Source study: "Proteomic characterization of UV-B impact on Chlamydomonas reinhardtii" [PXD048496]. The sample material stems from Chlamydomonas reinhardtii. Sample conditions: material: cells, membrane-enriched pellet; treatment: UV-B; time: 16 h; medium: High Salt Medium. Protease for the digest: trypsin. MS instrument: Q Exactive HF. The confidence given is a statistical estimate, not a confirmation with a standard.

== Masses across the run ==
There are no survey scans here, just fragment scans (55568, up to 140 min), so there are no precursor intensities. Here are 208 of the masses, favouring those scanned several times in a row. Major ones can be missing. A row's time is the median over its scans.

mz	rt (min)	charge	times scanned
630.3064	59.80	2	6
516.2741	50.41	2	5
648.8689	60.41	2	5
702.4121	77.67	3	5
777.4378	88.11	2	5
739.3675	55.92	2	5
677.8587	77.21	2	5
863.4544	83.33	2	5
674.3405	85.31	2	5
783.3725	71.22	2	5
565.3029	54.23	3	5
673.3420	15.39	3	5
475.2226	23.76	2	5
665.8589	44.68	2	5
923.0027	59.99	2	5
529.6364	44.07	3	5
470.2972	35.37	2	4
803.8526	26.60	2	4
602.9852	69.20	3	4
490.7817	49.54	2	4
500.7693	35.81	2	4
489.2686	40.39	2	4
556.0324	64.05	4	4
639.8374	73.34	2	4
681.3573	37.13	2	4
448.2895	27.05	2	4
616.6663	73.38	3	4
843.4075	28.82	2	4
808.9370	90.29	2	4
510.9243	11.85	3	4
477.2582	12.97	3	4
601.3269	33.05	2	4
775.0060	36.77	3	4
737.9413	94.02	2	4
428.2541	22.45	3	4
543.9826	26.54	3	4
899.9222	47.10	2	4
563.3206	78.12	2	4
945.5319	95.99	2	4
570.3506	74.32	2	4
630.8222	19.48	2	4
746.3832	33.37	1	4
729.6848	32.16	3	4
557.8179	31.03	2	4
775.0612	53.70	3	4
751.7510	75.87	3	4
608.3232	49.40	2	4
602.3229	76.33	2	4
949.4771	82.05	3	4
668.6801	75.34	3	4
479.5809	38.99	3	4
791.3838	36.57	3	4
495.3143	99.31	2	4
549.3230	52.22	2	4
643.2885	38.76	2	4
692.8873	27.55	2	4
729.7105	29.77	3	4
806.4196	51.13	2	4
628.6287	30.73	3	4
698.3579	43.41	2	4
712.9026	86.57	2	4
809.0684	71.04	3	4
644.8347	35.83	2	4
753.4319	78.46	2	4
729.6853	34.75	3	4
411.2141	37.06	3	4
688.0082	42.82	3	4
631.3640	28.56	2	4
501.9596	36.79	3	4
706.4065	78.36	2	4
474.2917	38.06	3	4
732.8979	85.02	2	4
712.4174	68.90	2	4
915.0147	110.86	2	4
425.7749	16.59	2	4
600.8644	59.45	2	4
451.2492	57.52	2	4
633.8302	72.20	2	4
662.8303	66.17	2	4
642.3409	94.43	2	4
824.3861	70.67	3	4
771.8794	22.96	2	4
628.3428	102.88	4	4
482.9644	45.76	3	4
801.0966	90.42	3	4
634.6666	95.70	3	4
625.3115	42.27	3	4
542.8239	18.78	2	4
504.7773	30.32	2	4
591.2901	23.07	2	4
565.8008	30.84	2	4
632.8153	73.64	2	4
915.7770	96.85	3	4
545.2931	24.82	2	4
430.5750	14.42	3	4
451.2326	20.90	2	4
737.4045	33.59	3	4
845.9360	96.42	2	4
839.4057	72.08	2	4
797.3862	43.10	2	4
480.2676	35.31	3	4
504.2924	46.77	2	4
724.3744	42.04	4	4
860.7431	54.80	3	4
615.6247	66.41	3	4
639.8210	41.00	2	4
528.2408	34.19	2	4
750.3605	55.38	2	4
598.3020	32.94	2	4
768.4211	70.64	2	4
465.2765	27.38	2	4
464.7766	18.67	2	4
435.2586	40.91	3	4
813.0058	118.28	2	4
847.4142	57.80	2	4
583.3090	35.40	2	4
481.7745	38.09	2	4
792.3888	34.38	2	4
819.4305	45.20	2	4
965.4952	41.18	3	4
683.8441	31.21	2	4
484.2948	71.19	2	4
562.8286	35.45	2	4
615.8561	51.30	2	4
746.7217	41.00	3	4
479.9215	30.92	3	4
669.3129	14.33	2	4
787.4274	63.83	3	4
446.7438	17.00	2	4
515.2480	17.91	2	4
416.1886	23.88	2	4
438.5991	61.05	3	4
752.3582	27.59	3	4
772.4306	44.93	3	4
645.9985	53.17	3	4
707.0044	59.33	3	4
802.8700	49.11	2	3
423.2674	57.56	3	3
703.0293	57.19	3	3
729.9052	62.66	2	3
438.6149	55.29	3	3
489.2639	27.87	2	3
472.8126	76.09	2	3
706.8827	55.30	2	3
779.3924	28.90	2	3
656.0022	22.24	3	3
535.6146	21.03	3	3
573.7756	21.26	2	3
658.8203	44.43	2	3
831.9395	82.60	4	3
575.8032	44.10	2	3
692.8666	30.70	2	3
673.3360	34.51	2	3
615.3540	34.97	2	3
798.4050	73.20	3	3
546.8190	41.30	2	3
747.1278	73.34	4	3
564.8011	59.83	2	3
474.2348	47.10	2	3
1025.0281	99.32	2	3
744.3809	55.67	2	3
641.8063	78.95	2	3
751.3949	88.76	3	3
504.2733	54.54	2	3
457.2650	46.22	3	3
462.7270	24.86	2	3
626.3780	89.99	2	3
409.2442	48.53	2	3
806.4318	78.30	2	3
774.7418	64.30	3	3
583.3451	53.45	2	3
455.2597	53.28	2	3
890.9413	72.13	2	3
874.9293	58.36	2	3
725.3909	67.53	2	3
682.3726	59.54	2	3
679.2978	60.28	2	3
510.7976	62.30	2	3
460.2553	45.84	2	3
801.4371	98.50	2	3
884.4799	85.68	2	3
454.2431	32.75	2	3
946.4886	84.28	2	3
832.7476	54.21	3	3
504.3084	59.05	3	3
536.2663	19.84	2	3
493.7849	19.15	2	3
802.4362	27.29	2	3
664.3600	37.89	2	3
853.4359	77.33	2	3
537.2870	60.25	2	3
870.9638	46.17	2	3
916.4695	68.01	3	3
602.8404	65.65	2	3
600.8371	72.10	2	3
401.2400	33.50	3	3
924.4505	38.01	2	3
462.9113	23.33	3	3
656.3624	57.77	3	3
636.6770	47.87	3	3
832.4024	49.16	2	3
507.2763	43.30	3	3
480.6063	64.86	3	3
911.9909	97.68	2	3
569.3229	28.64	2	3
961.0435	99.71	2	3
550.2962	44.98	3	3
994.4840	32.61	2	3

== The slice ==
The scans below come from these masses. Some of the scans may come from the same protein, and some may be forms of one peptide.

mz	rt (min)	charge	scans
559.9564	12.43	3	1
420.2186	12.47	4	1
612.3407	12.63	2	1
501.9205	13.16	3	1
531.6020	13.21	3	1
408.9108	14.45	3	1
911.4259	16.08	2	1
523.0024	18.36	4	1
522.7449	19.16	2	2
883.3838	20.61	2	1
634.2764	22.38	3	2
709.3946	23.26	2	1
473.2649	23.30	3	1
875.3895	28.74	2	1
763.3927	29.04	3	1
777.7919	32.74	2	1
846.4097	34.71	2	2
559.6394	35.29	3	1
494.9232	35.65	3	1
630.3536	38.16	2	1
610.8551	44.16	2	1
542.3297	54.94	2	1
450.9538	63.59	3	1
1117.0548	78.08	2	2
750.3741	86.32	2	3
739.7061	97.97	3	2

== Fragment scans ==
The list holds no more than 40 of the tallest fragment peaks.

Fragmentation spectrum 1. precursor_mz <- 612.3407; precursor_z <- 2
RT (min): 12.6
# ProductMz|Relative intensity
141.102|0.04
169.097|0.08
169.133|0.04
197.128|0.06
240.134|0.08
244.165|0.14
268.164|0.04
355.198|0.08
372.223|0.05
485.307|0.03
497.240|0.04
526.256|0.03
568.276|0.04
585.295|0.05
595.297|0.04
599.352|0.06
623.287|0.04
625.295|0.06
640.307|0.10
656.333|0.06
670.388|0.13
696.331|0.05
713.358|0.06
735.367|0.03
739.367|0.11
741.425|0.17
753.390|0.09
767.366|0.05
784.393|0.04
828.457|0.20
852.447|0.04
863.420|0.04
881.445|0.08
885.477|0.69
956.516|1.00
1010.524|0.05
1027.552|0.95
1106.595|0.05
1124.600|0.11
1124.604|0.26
Identified fragments:
| m/z | ion |
|---|---|
| 244.165 | y2 |
| 372.223 | y3 |
| 485.307 | y4 |
| 599.352 | y5 |
| 670.388 | y6 |
| 741.425 | y7 |
| 828.457 | y8 |
| 885.477 | y9 |
| 956.516 | y10 |
| 1027.552 | y11 |
| 1124.604 | y12 |
| 197.128 | b2 |
| 268.164 | b3 |
| 739.367 | b9 |
| 355.198 | y3-NH3 |
| 1010.524 | y11-NH3 |
| 1106.595 | y12-H2O |
| 169.133 | a2 |
| 141.102 | internal PA-CO |
| 169.097 | internal PA |
| 240.134 | internal PAA |
Best hit: VPAAGSAANIQPK - secure, 99%
Source protein: Flagellar associated protein (CHLRE_02g077800v5, A0A2K3E0C1)

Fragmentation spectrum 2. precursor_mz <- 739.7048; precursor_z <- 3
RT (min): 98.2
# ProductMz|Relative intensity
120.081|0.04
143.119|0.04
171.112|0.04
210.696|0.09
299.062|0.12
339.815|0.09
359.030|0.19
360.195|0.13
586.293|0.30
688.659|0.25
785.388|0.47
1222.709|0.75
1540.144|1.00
Identified fragments:
| m/z | ion |
|---|---|
| 586.293 | y5 |
| 785.388 | y7 |
| 360.195 | b3 |
| 120.081 | F immonium |
Best hit: M[Oxidation]LVPMVDVVFADVAQPDQAR - uncertain, 55%
Source protein: rRNA 2'-O-methyltransferase fibrillarin (CHLRE_02g077300v5, A8IA86), if the peptide is right

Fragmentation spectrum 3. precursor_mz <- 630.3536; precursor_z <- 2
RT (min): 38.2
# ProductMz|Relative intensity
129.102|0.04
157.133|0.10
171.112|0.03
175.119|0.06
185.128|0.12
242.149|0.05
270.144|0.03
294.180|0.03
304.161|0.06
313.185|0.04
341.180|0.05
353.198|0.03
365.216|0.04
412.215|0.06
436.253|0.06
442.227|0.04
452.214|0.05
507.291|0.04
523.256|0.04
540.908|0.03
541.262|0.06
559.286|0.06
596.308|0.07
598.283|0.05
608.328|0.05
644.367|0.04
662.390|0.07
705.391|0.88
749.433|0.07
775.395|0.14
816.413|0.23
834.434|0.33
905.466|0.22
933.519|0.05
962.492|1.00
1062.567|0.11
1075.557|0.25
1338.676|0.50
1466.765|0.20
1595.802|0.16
Identified fragments:
| m/z | ion |
|---|---|
| 294.180 | y2 |
| 365.216 | y3 |
| 436.253 | y4 |
| 507.291 | y5 |
| 608.328 | y6 |
| 705.391 | y7 |
| 353.198 | y7++ |
| 834.434 | y8 |
| 905.466 | y9 |
| 962.492 | y10 |
| 185.128 | b2 |
| 129.102 | y1-H2O |
| 816.413 | y8-H2O |
| 157.133 | a2 |
| 171.112 | internal LG |
| 242.149 | internal LGA |
| 270.144 | internal PTA |
| 341.180 | internal PTAA |
| 412.215 | internal PTAAA |
| 559.286 | internal PTAAAF |
Best hit: ALLGAEPTAAAFK - secure, 99%
Source protein: TOG domain-containing protein (CHLRE_14g633750v5, A0A2K3CZ10)

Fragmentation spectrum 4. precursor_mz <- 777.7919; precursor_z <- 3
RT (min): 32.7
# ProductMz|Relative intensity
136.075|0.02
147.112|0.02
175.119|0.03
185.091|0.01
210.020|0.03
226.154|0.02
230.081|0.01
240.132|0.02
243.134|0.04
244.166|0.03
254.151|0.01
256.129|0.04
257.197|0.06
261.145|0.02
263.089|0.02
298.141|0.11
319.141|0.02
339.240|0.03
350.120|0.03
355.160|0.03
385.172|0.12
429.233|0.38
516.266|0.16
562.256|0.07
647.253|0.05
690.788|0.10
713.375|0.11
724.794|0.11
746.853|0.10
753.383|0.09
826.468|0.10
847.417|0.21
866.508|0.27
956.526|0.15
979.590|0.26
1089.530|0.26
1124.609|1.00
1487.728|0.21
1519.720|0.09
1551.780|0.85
Identified fragments:
| m/z | ion |
|---|---|
| 147.112 | y1 |
| 244.166 | y2 |
| 956.526 | y10 |
| 1124.609 | y12 |
| 866.508 | b9 |
| 979.590 | b10 |
| 226.154 | y2-H2O |
| 240.132 | internal PAA |
| 254.151 | internal GPV |
Best hit: IGPVKSGINIKVPAAGSAANIQPK picked at isotope +1 - probable, 90%
Source protein: Flagellar associated protein (CHLRE_02g077800v5, A0A2K3E0C1)

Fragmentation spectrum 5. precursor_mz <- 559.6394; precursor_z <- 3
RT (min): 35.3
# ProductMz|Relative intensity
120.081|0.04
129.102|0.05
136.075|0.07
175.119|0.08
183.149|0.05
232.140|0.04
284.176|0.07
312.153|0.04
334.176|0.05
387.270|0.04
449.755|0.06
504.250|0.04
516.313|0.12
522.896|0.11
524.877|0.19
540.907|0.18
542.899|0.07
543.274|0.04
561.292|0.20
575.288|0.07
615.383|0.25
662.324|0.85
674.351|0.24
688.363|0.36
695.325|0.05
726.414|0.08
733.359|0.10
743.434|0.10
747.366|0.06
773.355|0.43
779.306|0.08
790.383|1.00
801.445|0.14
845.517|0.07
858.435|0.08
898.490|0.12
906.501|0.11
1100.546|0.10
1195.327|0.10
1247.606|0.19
Identified fragments:
| m/z | ion |
|---|---|
| 175.119 | y1 |
| 387.270 | y3 |
| 516.313 | y4 |
| 615.383 | y5 |
| 743.434 | y6 |
| 906.501 | y7 |
| 575.288 | b5 |
| 674.351 | b6 |
| 726.414 | y6-NH3 |
| 136.075 | Y immonium |
Best hit: LKAM[Oxidation]DVPYQVELVR - secure, 99%
Source protein: UspA domain-containing protein (CHLRE_12g542350v5, A8IXZ2)

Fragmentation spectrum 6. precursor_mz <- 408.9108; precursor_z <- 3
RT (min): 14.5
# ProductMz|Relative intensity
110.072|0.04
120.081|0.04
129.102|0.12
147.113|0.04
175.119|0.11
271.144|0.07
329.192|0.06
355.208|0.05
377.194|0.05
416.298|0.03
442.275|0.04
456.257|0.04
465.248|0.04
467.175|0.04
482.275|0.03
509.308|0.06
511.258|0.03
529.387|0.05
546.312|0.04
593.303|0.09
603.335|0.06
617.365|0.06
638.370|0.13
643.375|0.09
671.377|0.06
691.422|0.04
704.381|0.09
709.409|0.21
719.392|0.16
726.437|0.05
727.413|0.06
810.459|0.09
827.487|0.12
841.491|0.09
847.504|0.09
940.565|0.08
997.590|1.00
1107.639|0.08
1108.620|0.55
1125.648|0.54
Identified fragments:
| m/z | ion |
|---|---|
| 175.119 | y1 |
| 329.192 | y3 |
| 442.275 | y4 |
| 726.437 | y7 |
| 827.487 | y8 |
| 940.565 | y9 |
| 997.590 | y10 |
| 1125.648 | y11 |
| 638.370 | y6-NH3 |
| 709.409 | y7-NH3 |
| 355.208 | y7-NH3++ |
| 810.459 | y8-NH3 |
| 1107.639 | y11-H2O |
| 1108.620 | y11-NH3 |
Best hit: VQGLTAGRIPGR - secure, 99%
Source protein: PsbP C-terminal domain-containing protein (CHLRE_03g198950v5, A8IXU9)

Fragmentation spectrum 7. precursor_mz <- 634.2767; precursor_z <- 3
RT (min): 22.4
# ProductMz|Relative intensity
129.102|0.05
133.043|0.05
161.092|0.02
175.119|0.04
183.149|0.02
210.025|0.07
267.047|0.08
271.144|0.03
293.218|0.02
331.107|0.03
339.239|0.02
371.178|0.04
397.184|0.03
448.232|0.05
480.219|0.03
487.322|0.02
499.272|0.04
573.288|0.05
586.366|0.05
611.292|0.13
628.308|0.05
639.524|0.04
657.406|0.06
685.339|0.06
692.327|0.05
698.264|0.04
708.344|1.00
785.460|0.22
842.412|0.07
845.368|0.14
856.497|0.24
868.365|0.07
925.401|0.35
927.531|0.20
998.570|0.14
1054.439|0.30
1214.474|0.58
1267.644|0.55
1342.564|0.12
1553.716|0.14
Identified fragments:
| m/z | ion |
|---|---|
| 175.119 | y1 |
| 448.232 | y3 |
| 611.292 | y4 |
| 708.344 | y5 |
| 925.401 | y7 |
| 1054.439 | y8 |
| 1214.474 | y9 |
| 1342.564 | y10 |
| 331.107 | b3-H2O |
| 161.092 | a2 |
| 339.239 | internal PLK |
| 499.272 | internal C[Carbamidomethyl]PLK |
| 628.308 | internal PLKC[Carbamidomethyl]E |
| 133.043 | C(cam) immonium |
Best hit: TSC[Carbamidomethyl]PLKC[Carbamidomethyl]EGC[Carbamidomethyl]PYSWR - secure, 99%
Source protein: Flagellar associated protein (CHLRE_02g077800v5, A0A2K3E0C1)

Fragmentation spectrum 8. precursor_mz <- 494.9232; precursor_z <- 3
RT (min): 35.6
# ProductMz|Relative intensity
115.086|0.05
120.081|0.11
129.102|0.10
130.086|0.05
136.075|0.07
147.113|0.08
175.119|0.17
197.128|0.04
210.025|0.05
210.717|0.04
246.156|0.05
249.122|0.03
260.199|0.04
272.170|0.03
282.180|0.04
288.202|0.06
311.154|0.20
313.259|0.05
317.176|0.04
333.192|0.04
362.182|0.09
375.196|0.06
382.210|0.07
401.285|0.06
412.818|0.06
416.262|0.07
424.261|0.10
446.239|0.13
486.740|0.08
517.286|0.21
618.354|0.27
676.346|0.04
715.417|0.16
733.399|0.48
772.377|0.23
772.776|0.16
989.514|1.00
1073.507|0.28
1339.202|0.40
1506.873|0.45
Identified fragments:
| m/z | ion |
|---|---|
| 175.119 | y1 |
| 246.156 | y2 |
| 375.196 | y3 |
| 446.239 | y4 |
| 382.210 | b5 |
| 115.086 | a2 |
Best hit: AAPAAALAEAEAAEAR - probable, 90%
Source protein: Uncharacterized protein (CHLRE_08g378750v5, A0A2K3DHV6)

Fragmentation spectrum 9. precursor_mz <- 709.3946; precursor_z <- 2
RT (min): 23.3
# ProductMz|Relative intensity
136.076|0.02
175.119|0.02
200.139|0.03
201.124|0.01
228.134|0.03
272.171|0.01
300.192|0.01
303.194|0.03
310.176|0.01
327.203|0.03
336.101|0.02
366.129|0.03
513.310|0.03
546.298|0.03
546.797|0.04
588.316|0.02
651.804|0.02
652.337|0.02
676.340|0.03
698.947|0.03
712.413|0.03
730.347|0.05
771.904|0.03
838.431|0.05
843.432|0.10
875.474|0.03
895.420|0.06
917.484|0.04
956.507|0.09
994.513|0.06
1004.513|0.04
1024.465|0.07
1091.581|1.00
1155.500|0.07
Identified fragments:
| m/z | ion |
|---|---|
| 175.119 | y1 |
| 652.337 | y5 |
| 838.431 | y7 |
| 994.513 | y9 |
| 1091.581 | y10 |
| 546.298 | y10++ |
| 228.134 | b2 |
| 327.203 | b3 |
| 310.176 | b3-NH3 |
| 200.139 | a2 |
| 136.076 | Y immonium |
Best hit: NLVPGVSVYGEKR - secure, 99%
Source protein: rRNA 2'-O-methyltransferase fibrillarin (CHLRE_02g077300v5, A8IA86)

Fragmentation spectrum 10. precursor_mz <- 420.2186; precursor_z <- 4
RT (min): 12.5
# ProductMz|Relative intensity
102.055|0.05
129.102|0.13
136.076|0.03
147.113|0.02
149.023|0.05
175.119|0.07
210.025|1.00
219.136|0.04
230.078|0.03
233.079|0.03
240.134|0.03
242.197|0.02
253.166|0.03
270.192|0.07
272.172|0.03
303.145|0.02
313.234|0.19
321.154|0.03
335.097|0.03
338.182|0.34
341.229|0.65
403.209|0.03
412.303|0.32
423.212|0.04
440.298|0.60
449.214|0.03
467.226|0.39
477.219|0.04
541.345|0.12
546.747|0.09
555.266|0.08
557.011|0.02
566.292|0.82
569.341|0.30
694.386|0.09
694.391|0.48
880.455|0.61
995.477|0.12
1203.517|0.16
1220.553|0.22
Identified fragments:
| m/z | ion |
|---|---|
| 175.119 | y1 |
| 338.182 | y2 |
| 467.226 | y3 |
| 566.292 | y4 |
| 694.391 | y5 |
| 880.455 | y7 |
| 995.477 | y8 |
| 555.266 | y9++ |
| 270.192 | b2 |
| 341.229 | b3 |
| 440.298 | b4 |
| 569.341 | b5 |
| 321.154 | y2-NH3 |
| 449.214 | y3-H2O |
| 403.209 | y6-H2O++ |
| 546.747 | y9-NH3++ |
| 1220.553 | y10-H2O |
| 253.166 | b2-NH3 |
| 242.197 | a2 |
| 313.234 | a3 |
| 412.303 | a4 |
| 541.345 | a5 |
| 230.078 | internal ND |
| 102.055 | E immonium |
| 136.076 | Y immonium |
Best hit: RIAVENDGEKVEYR - secure, 99%
Source protein: rRNA 2'-O-methyltransferase fibrillarin (CHLRE_02g077300v5, A8IA86)

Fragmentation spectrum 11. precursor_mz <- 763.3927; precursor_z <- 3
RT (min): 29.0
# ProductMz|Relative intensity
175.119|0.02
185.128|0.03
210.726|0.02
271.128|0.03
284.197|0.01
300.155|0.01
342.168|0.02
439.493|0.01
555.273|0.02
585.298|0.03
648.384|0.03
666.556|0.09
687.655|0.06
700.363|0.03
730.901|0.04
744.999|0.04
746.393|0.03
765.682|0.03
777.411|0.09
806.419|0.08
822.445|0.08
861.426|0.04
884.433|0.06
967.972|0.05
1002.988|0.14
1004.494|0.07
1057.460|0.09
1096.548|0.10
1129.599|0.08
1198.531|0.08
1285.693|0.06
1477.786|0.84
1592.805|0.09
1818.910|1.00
Identified fragments:
| m/z | ion |
|---|---|
| 175.119 | y1 |
| 1477.786 | y16 |
| 1592.805 | y17 |
| 861.426 | y18++ |
| 1818.910 | y19 |
| 1002.988 | y21++ |
| 185.128 | b2 |
| 284.197 | b3 |
Best hit: IAVADPEDPAGRPLPGGGASGLDR - probable, 90%
Source protein: Uncharacterized protein (CHLRE_08g378750v5, A0A2K3DHV6)

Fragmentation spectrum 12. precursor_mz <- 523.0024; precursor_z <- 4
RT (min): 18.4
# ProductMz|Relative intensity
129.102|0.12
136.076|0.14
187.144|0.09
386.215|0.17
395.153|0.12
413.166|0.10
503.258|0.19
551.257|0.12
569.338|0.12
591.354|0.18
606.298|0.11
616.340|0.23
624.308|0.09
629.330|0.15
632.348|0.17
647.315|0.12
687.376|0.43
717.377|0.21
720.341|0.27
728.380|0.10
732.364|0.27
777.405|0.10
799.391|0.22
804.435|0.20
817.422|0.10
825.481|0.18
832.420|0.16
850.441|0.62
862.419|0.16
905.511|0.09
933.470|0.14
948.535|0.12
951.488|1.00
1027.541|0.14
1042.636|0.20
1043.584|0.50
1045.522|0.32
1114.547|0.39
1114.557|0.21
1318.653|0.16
Identified fragments:
| m/z | ion |
|---|---|
| 687.376 | y6 |
| 850.441 | y7 |
| 951.488 | y8 |
| 1114.557 | y9 |
| 1318.653 | y11 |
| 129.102 | y1-H2O |
| 832.420 | y7-H2O |
| 933.470 | y8-H2O |
| 624.308 | b6-H2O |
| 413.166 | internal EPDA |
| 136.076 | Y immonium |
Best hit: TKEPDAEGFYTYTRPEGK - probable, 90%
Source protein: PsbP C-terminal domain-containing protein (CHLRE_03g198950v5, A8IXU9)

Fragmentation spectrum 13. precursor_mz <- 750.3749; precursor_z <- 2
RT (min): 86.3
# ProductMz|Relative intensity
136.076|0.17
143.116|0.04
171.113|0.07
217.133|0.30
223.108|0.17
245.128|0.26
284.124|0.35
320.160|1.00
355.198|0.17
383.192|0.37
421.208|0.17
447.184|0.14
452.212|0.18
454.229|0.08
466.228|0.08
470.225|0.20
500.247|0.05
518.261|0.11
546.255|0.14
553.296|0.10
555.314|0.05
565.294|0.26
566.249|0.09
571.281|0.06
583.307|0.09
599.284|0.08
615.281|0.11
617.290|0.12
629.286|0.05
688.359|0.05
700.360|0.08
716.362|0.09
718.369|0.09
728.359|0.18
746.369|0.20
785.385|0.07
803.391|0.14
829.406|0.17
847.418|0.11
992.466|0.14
Identified fragments:
| m/z | ion |
|---|---|
| 223.108 | y2 |
| 320.160 | y3 |
| 421.208 | y4 |
| 171.113 | b2 |
| 617.290 | b6 |
| 716.362 | b7 |
| 803.391 | b8 |
| 599.284 | b6-H2O |
| 785.385 | b8-H2O |
| 143.116 | a2 |
| 284.124 | internal PAD |
| 383.192 | internal PADV |
| 447.184 | internal YPAD |
| 470.225 | internal PADVS |
| 583.307 | internal PADVSI |
| 136.076 | Y immonium |
Best hit: AVYPADVSIYTPFG - secure, 99%
Source protein: Flagellar associated protein (CHLRE_02g077800v5, A0A2K3E0C1)

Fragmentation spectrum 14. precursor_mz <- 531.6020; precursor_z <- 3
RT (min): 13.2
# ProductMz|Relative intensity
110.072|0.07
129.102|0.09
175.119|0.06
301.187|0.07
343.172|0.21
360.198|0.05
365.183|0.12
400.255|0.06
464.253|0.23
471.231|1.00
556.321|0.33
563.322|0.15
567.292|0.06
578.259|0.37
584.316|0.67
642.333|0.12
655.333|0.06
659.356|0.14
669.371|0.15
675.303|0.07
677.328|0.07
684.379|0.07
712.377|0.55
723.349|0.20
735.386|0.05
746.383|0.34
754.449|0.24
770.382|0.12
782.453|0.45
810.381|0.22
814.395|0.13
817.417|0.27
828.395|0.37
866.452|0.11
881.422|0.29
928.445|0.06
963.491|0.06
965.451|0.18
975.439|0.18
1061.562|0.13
Identified fragments:
| m/z | ion |
|---|---|
| 365.183 | y3 |
| 464.253 | y4 |
| 563.322 | y5 |
| 723.349 | y6 |
| 810.381 | y7 |
| 881.422 | y8 |
| 343.172 | b3 |
| 471.231 | b4 |
| 584.316 | b5 |
| 712.377 | b6 |
| 129.102 | y1-H2O |
| 301.187 | y3-CH4SO |
| 400.255 | y4-CH4SO |
| 659.356 | y6-CH4SO |
| 746.383 | y7-CH4SO |
| 567.292 | b5-NH3 |
| 556.321 | a5 |
| 684.379 | a6 |
Best hit: RADQLQASC[Carbamidomethyl]VVM[Oxidation]AK - secure, 99%
Source protein: UspA domain-containing protein (CHLRE_12g542350v5, A8IXZ2)

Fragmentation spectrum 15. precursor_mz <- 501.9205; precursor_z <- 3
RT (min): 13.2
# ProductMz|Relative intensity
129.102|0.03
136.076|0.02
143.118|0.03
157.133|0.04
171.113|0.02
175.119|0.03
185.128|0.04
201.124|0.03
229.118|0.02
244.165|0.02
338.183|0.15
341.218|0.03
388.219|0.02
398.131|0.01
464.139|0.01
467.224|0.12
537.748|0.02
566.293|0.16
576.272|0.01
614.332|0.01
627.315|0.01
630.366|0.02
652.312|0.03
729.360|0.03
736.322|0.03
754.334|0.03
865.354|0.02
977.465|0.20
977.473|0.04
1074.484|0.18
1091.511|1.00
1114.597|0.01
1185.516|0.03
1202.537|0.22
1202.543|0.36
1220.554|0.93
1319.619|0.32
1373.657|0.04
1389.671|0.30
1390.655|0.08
Compared with scan 10, the neutral mass is about 174.11 Da lighter. Shared peaks include that scan's y1, y2, y3 and y4.
Identified fragments:
| m/z | ion |
|---|---|
| 175.119 | y1 |
| 338.183 | y2 |
| 467.224 | y3 |
| 566.293 | y4 |
| 977.465 | y8 |
| 1091.511 | y9 |
| 1220.554 | y10 |
| 1319.619 | y11 |
| 1390.655 | y12 |
| 185.128 | b2 |
| 1074.484 | y9-NH3 |
| 537.748 | y9-NH3++ |
| 1202.543 | y10-H2O |
| 157.133 | a2 |
| 143.118 | internal AV-CO |
| 171.113 | internal AV |
| 201.124 | internal VE-CO |
| 229.118 | internal VE |
| 398.131 | internal END[Dehydrated]G |
| 136.076 | Y immonium |
Best hit: IAVEND[Dehydrated]GEKVEYR - favoured, 65%; alternatively IAVENDGE[Dehydrated]KVEYR - outside chance, 15%
Positional isomers that this scan does not fully resolve.
Source protein: rRNA 2'-O-methyltransferase fibrillarin (CHLRE_02g077300v5, A8IA86), if the peptide is right

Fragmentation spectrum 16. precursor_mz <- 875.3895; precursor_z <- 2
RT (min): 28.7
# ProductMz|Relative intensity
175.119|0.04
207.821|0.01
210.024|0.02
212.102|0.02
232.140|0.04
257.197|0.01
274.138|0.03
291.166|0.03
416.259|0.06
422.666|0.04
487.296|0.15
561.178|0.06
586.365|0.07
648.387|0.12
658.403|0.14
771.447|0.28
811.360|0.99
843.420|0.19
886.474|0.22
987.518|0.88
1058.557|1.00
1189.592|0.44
Identified fragments:
| m/z | ion |
|---|---|
| 175.119 | y1 |
| 232.140 | y2 |
| 416.259 | y4 |
| 487.296 | y5 |
| 586.365 | y6 |
| 771.447 | y8 |
| 886.474 | y9 |
| 987.518 | y10 |
| 1058.557 | y11 |
| 1189.592 | y12 |
| 561.178 | b5 |
Best hit: SEDNDMATDNAVAALGR - secure, 99%
Source protein: TOG domain-containing protein (CHLRE_14g633750v5, A0A2K3CZ10)

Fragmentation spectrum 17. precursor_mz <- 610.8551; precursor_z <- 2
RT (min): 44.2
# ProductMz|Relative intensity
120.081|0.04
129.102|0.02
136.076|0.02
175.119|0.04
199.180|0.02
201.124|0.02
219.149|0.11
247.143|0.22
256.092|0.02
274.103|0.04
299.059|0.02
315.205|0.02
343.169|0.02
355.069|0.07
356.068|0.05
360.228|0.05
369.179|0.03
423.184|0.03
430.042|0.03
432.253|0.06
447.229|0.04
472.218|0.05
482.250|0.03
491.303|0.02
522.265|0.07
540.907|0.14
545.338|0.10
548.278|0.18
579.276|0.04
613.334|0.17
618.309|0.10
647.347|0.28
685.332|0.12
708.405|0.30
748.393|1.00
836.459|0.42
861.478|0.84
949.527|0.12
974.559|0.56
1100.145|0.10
Identified fragments:
| m/z | ion |
|---|---|
| 175.119 | y1 |
| 447.229 | y4 |
| 548.278 | y5 |
| 647.347 | y6 |
| 748.393 | y7 |
| 861.478 | y8 |
| 974.559 | y9 |
| 247.143 | b2 |
| 360.228 | b3 |
| 343.169 | y3-NH3 |
| 219.149 | a2 |
| 201.124 | internal TV |
| 120.081 | F immonium |
Best hit: VFILTVTSNAR - secure, 99%
Source protein: PsbP C-terminal domain-containing protein (CHLRE_03g198950v5, A8IXU9)

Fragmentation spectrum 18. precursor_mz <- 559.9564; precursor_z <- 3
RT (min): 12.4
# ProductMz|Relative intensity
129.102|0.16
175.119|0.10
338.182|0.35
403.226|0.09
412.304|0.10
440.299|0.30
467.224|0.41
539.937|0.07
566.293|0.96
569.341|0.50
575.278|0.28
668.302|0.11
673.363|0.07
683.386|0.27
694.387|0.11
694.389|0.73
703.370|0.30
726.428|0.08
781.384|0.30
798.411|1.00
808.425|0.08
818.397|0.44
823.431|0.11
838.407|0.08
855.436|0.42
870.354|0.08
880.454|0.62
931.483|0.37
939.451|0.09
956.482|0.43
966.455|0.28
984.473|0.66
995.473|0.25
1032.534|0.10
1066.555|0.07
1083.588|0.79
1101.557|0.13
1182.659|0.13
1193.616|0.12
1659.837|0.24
The same neutral mass as scan 10, at another charge and at about the same time. The peaks in common include that scan's b5, y1, y2, y3, y4, y5, y7 and y8.
Identified fragments:
| m/z | ion |
|---|---|
| 175.119 | y1 |
| 338.182 | y2 |
| 467.224 | y3 |
| 566.293 | y4 |
| 694.389 | y5 |
| 823.431 | y6 |
| 880.454 | y7 |
| 995.473 | y8 |
| 440.299 | b4 |
| 569.341 | b5 |
| 683.386 | b6 |
| 798.411 | b7 |
| 855.436 | b8 |
| 984.473 | b9 |
| 781.384 | b7-NH3 |
| 838.407 | b8-NH3 |
| 412.304 | a4 |
| 956.482 | a9 |
Best hit: RIAVENDGEKVEYR - secure, 99%
Source protein: rRNA 2'-O-methyltransferase fibrillarin (CHLRE_02g077300v5, A8IA86)

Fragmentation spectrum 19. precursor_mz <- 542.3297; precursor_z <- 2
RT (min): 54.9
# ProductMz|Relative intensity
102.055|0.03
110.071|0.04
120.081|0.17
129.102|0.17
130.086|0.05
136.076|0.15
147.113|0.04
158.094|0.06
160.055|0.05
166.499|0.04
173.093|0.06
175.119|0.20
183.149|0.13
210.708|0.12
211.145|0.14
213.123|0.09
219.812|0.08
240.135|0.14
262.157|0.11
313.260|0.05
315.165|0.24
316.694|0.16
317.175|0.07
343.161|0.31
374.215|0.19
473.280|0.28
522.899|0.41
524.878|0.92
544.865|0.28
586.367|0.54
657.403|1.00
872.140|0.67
Identified fragments:
| m/z | ion |
|---|---|
| 175.119 | y1 |
| 374.215 | y3 |
| 473.280 | y4 |
| 586.367 | y5 |
| 657.403 | y6 |
| 158.094 | y1-NH3 |
| 102.055 | a1 |
| 173.093 | a2 |
Best hit: EALLALVAQR - secure, 99%
Source protein: Uncharacterized protein (CHLRE_08g378750v5, A0A2K3DHV6)

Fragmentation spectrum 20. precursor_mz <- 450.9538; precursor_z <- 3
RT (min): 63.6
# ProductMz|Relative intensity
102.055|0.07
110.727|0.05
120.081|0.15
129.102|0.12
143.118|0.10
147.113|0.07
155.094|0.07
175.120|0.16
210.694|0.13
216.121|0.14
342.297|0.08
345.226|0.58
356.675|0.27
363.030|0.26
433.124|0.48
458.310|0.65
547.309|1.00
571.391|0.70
Identified fragments:
| m/z | ion |
|---|---|
| 175.120 | y1 |
| 345.226 | y3 |
| 458.310 | y4 |
| 571.391 | y5 |
| 102.055 | E immonium |
Best hit: LKQPLAELLLGR - probable, 90%
Source protein: DNA-directed RNA polymerase I subunit rpa49 (CHLRE_01g070567v5, A0A2K3E8L0)

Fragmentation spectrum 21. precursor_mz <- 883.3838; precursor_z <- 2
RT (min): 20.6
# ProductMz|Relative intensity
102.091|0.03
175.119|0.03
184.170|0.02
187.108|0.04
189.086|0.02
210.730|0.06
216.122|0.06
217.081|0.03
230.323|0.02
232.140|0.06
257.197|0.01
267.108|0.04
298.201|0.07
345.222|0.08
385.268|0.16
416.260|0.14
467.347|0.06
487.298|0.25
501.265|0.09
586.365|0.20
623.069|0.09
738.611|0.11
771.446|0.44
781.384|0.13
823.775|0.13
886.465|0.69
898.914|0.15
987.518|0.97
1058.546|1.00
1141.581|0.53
Relative to scan 16, this peptide measures about 15.99 Da heavier. The peaks in common include scan 16's y2, y4, y5, y6, y8, y9, y10 and y11.
Identified fragments:
| m/z | ion |
|---|---|
| 175.119 | y1 |
| 232.140 | y2 |
| 345.222 | y3 |
| 416.260 | y4 |
| 487.298 | y5 |
| 586.365 | y6 |
| 771.446 | y8 |
| 886.465 | y9 |
| 987.518 | y10 |
| 1058.546 | y11 |
| 217.081 | b2 |
| 189.086 | a2 |
Best hit: SEDNDM[Oxidation]ATDNAVAALGR - secure, 99%
Source protein: TOG domain-containing protein (CHLRE_14g633750v5, A0A2K3CZ10)

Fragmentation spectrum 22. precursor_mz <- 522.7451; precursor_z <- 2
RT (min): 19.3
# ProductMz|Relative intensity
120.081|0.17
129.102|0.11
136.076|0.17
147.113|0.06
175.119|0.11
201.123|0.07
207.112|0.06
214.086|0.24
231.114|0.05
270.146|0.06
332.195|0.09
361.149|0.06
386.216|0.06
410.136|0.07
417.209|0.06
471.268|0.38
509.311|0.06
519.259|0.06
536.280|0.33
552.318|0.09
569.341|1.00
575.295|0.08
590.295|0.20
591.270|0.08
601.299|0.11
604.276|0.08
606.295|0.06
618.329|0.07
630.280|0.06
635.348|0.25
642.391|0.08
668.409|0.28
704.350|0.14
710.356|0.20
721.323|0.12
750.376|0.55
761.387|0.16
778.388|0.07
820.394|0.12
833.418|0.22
Identified fragments:
| m/z | ion |
|---|---|
| 147.113 | y1 |
| 332.195 | y3 |
| 536.280 | y5 |
| 635.348 | y6 |
| 750.376 | y7 |
| 410.136 | b3 |
| 129.102 | y1-H2O |
| 201.123 | y2-NH3 |
| 519.259 | y5-NH3 |
| 618.329 | y6-NH3 |
| 231.114 | b2-CH4SO |
| 120.081 | F immonium |
Best hit: FM[Oxidation]DVGFNAK - secure, 99%
Source protein: PsbP C-terminal domain-containing protein (CHLRE_03g198950v5, A8IXU9)

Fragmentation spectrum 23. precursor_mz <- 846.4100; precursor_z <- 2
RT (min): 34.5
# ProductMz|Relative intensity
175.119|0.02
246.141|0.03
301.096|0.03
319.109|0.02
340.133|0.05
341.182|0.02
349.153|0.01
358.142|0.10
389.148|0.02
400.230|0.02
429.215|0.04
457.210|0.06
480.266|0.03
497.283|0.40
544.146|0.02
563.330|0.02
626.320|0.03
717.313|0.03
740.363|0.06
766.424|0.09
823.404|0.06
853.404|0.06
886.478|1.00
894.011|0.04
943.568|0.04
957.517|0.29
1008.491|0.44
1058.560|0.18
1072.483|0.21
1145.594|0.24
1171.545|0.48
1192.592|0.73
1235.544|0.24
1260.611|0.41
Identified fragments:
| m/z | ion |
|---|---|
| 175.119 | y1 |
| 563.330 | y5 |
| 886.478 | y8 |
| 957.517 | y9 |
| 1058.560 | y10 |
| 1145.594 | y11 |
| 1260.611 | y12 |
| 319.109 | b3 |
| 301.096 | b3-H2O |
| 389.148 | internal C[Carbamidomethyl]ID |
Best hit: ASC[Carbamidomethyl]IDSTAPPEAVFAR - secure, 99%
Source protein: rRNA 2'-O-methyltransferase fibrillarin (CHLRE_02g077300v5, A8IA86)

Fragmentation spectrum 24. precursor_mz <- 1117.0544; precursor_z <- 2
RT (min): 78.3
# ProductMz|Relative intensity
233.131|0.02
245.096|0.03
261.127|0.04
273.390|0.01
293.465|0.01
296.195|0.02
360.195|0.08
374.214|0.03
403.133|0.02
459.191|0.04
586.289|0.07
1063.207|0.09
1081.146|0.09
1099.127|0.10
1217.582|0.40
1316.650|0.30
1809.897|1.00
Identified fragments:
| m/z | ion |
|---|---|
| 374.214 | y3 |
| 586.289 | y5 |
| 1217.582 | y11 |
| 1316.650 | y12 |
| 261.127 | b2 |
| 360.195 | b3 |
| 1809.897 | y17-CH4SO |
| 296.195 | b3-CH4SO |
| 233.131 | a2 |
| 245.096 | internal PM[Oxidation] |
| 459.191 | internal PM[Oxidation]VD |
Best hit: M[Oxidation]LVPM[Oxidation]VDVVFADVAQPDQAR - probable, 90%
Source protein: rRNA 2'-O-methyltransferase fibrillarin (CHLRE_02g077300v5, A8IA86)

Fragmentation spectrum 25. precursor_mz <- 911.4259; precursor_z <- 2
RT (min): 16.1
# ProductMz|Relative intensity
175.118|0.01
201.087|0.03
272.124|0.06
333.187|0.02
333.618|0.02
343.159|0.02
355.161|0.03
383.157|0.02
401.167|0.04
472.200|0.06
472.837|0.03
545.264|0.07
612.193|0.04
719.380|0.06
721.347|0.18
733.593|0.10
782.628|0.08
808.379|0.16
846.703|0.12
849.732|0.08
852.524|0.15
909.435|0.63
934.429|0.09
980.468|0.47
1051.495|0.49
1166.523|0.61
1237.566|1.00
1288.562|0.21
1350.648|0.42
Identified fragments:
| m/z | ion |
|---|---|
| 175.118 | y1 |
| 721.347 | y7 |
| 808.379 | y8 |
| 909.435 | y9 |
| 980.468 | y10 |
| 1051.495 | y11 |
| 1166.523 | y12 |
| 1237.566 | y13 |
| 1350.648 | y14 |
| 201.087 | b2 |
| 272.124 | b3 |
| 401.167 | b4 |
| 472.200 | b5 |
| 383.157 | b4-H2O |
Best hit: AEAEALADAATSPSSTSSR - secure, 99%
Source protein: Uncharacterized protein (CHLRE_08g378750v5, A0A2K3DHV6)

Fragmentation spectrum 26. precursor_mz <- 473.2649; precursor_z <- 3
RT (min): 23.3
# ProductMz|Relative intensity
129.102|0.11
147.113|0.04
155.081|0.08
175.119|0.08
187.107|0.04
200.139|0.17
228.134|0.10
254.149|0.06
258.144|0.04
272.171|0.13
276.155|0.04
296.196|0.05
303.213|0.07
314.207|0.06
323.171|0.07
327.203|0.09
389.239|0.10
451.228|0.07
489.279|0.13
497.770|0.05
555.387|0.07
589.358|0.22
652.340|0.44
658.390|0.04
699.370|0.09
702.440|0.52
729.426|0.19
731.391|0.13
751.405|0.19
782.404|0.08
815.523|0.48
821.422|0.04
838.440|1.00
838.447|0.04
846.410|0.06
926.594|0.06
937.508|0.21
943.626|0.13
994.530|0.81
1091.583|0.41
Same neutral mass as scan 9, at another charge and at about the same time. The peaks in common include scan 9's b2, b3, y1, y5, y7, y9 and y10.
Identified fragments:
| m/z | ion |
|---|---|
| 175.119 | y1 |
| 303.213 | y2 |
| 489.279 | y4 |
| 652.340 | y5 |
| 751.405 | y6 |
| 838.440 | y7 |
| 937.508 | y8 |
| 994.530 | y9 |
| 497.770 | y9++ |
| 1091.583 | y10 |
| 228.134 | b2 |
| 327.203 | b3 |
| 821.422 | y7-NH3 |
| 200.139 | a2 |
| 155.081 | internal PG |
| 187.107 | internal VS |
| 254.149 | internal VPG |
| 258.144 | internal EK |
Best hit: NLVPGVSVYGEKR - secure, 99%
Source protein: rRNA 2'-O-methyltransferase fibrillarin (CHLRE_02g077300v5, A8IA86)
Probably mixed in: KLISILEK, 2+, precursor 472.31. Ions: y1 147.113, y2 276.155, y3 389.239, b5 555.387, y5 589.358, y6 702.440, y7 815.523

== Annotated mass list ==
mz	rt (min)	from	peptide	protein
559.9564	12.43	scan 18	RIAVENDGEKVEYR	rRNA 2'-O-methyltransferase fibrillarin (A8IA86)
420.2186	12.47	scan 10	RIAVENDGEKVEYR	rRNA 2'-O-methyltransferase fibrillarin (A8IA86)
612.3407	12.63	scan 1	VPAAGSAANIQPK	Flagellar associated protein (A0A2K3E0C1)
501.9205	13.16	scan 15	IAVEND[Dehydrated]GEKVEYR (uncertain)	rRNA 2'-O-methyltransferase fibrillarin (A8IA86), if the peptide is right
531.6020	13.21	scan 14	RADQLQASC[Carbamidomethyl]VVM[Oxidation]AK	UspA domain-containing protein (A8IXZ2)
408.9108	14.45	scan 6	VQGLTAGRIPGR	PsbP C-terminal domain-containing protein (A8IXU9)
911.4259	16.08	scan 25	AEAEALADAATSPSSTSSR	Uncharacterized protein (A0A2K3DHV6)
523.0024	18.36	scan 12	TKEPDAEGFYTYTRPEGK	PsbP C-terminal domain-containing protein (A8IXU9)
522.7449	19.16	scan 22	FM[Oxidation]DVGFNAK	PsbP C-terminal domain-containing protein (A8IXU9)
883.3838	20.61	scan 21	SEDNDM[Oxidation]ATDNAVAALGR	TOG domain-containing protein (A0A2K3CZ10)
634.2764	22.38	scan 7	TSC[Carbamidomethyl]PLKC[Carbamidomethyl]EGC[Carbamidomethyl]PYSWR	Flagellar associated protein (A0A2K3E0C1)
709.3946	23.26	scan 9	NLVPGVSVYGEKR	rRNA 2'-O-methyltransferase fibrillarin (A8IA86)
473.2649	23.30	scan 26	NLVPGVSVYGEKR	rRNA 2'-O-methyltransferase fibrillarin (A8IA86)
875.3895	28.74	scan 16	SEDNDMATDNAVAALGR	TOG domain-containing protein (A0A2K3CZ10)
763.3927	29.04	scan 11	IAVADPEDPAGRPLPGGGASGLDR	Uncharacterized protein (A0A2K3DHV6)
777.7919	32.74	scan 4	IGPVKSGINIKVPAAGSAANIQPK picked at isotope +1	Flagellar associated protein (A0A2K3E0C1)
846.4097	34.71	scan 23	ASC[Carbamidomethyl]IDSTAPPEAVFAR	rRNA 2'-O-methyltransferase fibrillarin (A8IA86)
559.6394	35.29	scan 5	LKAM[Oxidation]DVPYQVELVR	UspA domain-containing protein (A8IXZ2)
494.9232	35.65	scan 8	AAPAAALAEAEAAEAR	Uncharacterized protein (A0A2K3DHV6)
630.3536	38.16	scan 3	ALLGAEPTAAAFK	TOG domain-containing protein (A0A2K3CZ10)
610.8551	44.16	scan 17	VFILTVTSNAR	PsbP C-terminal domain-containing protein (A8IXU9)
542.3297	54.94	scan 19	EALLALVAQR	Uncharacterized protein (A0A2K3DHV6)
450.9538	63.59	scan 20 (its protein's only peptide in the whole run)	LKQPLAELLLGR	DNA-directed RNA polymerase I subunit rpa49 (A0A2K3E8L0) (rests on one peptide)
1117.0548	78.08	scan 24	M[Oxidation]LVPM[Oxidation]VDVVFADVAQPDQAR	rRNA 2'-O-methyltransferase fibrillarin (A8IA86)
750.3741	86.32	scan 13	AVYPADVSIYTPFG	Flagellar associated protein (A0A2K3E0C1)
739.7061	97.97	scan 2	M[Oxidation]LVPMVDVVFADVAQPDQAR (uncertain)	rRNA 2'-O-methyltransferase fibrillarin (A8IA86), if the peptide is right

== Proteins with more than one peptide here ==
- Scans 1, 4, 7 and 13: 4 peptides of Flagellar associated protein (CHLRE_02g077800v5, A0A2K3E0C1). These scans cover residues 648-662, 736-759 and 796-809 of its 813 residues.
- Scans 3, 16 and 21: 2 peptides of TOG domain-containing protein (CHLRE_14g633750v5, A0A2K3CZ10). These scans cover residues 808-820 and 990-1006 of its 1129 residues.
- Scans 5 and 14: 2 peptides of UspA domain-containing protein (CHLRE_12g542350v5, A8IXZ2). These scans cover residues 87-100 and 115-128 of its 160 residues.
- Scans 6, 12, 17 and 22: 4 peptides of PsbP C-terminal domain-containing protein (CHLRE_03g198950v5, A8IXU9). These scans cover residues 71-100, 159-167 and 230-240 of its 262 residues.
- Scans 8, 11, 19 and 25: 4 peptides of Uncharacterized protein (CHLRE_08g378750v5, A0A2K3DHV6). These scans cover residues 133-142, 183-206 and 583-617 of its 691 residues.
- Scans 9, 10, 18, 23, 24 and 26: 4 peptides of rRNA 2'-O-methyltransferase fibrillarin (CHLRE_02g077300v5, A8IA86). These scans cover residues 104-129, 219-238 and 260-275 of its 315 residues. Scans 2 and 15 may belong here too.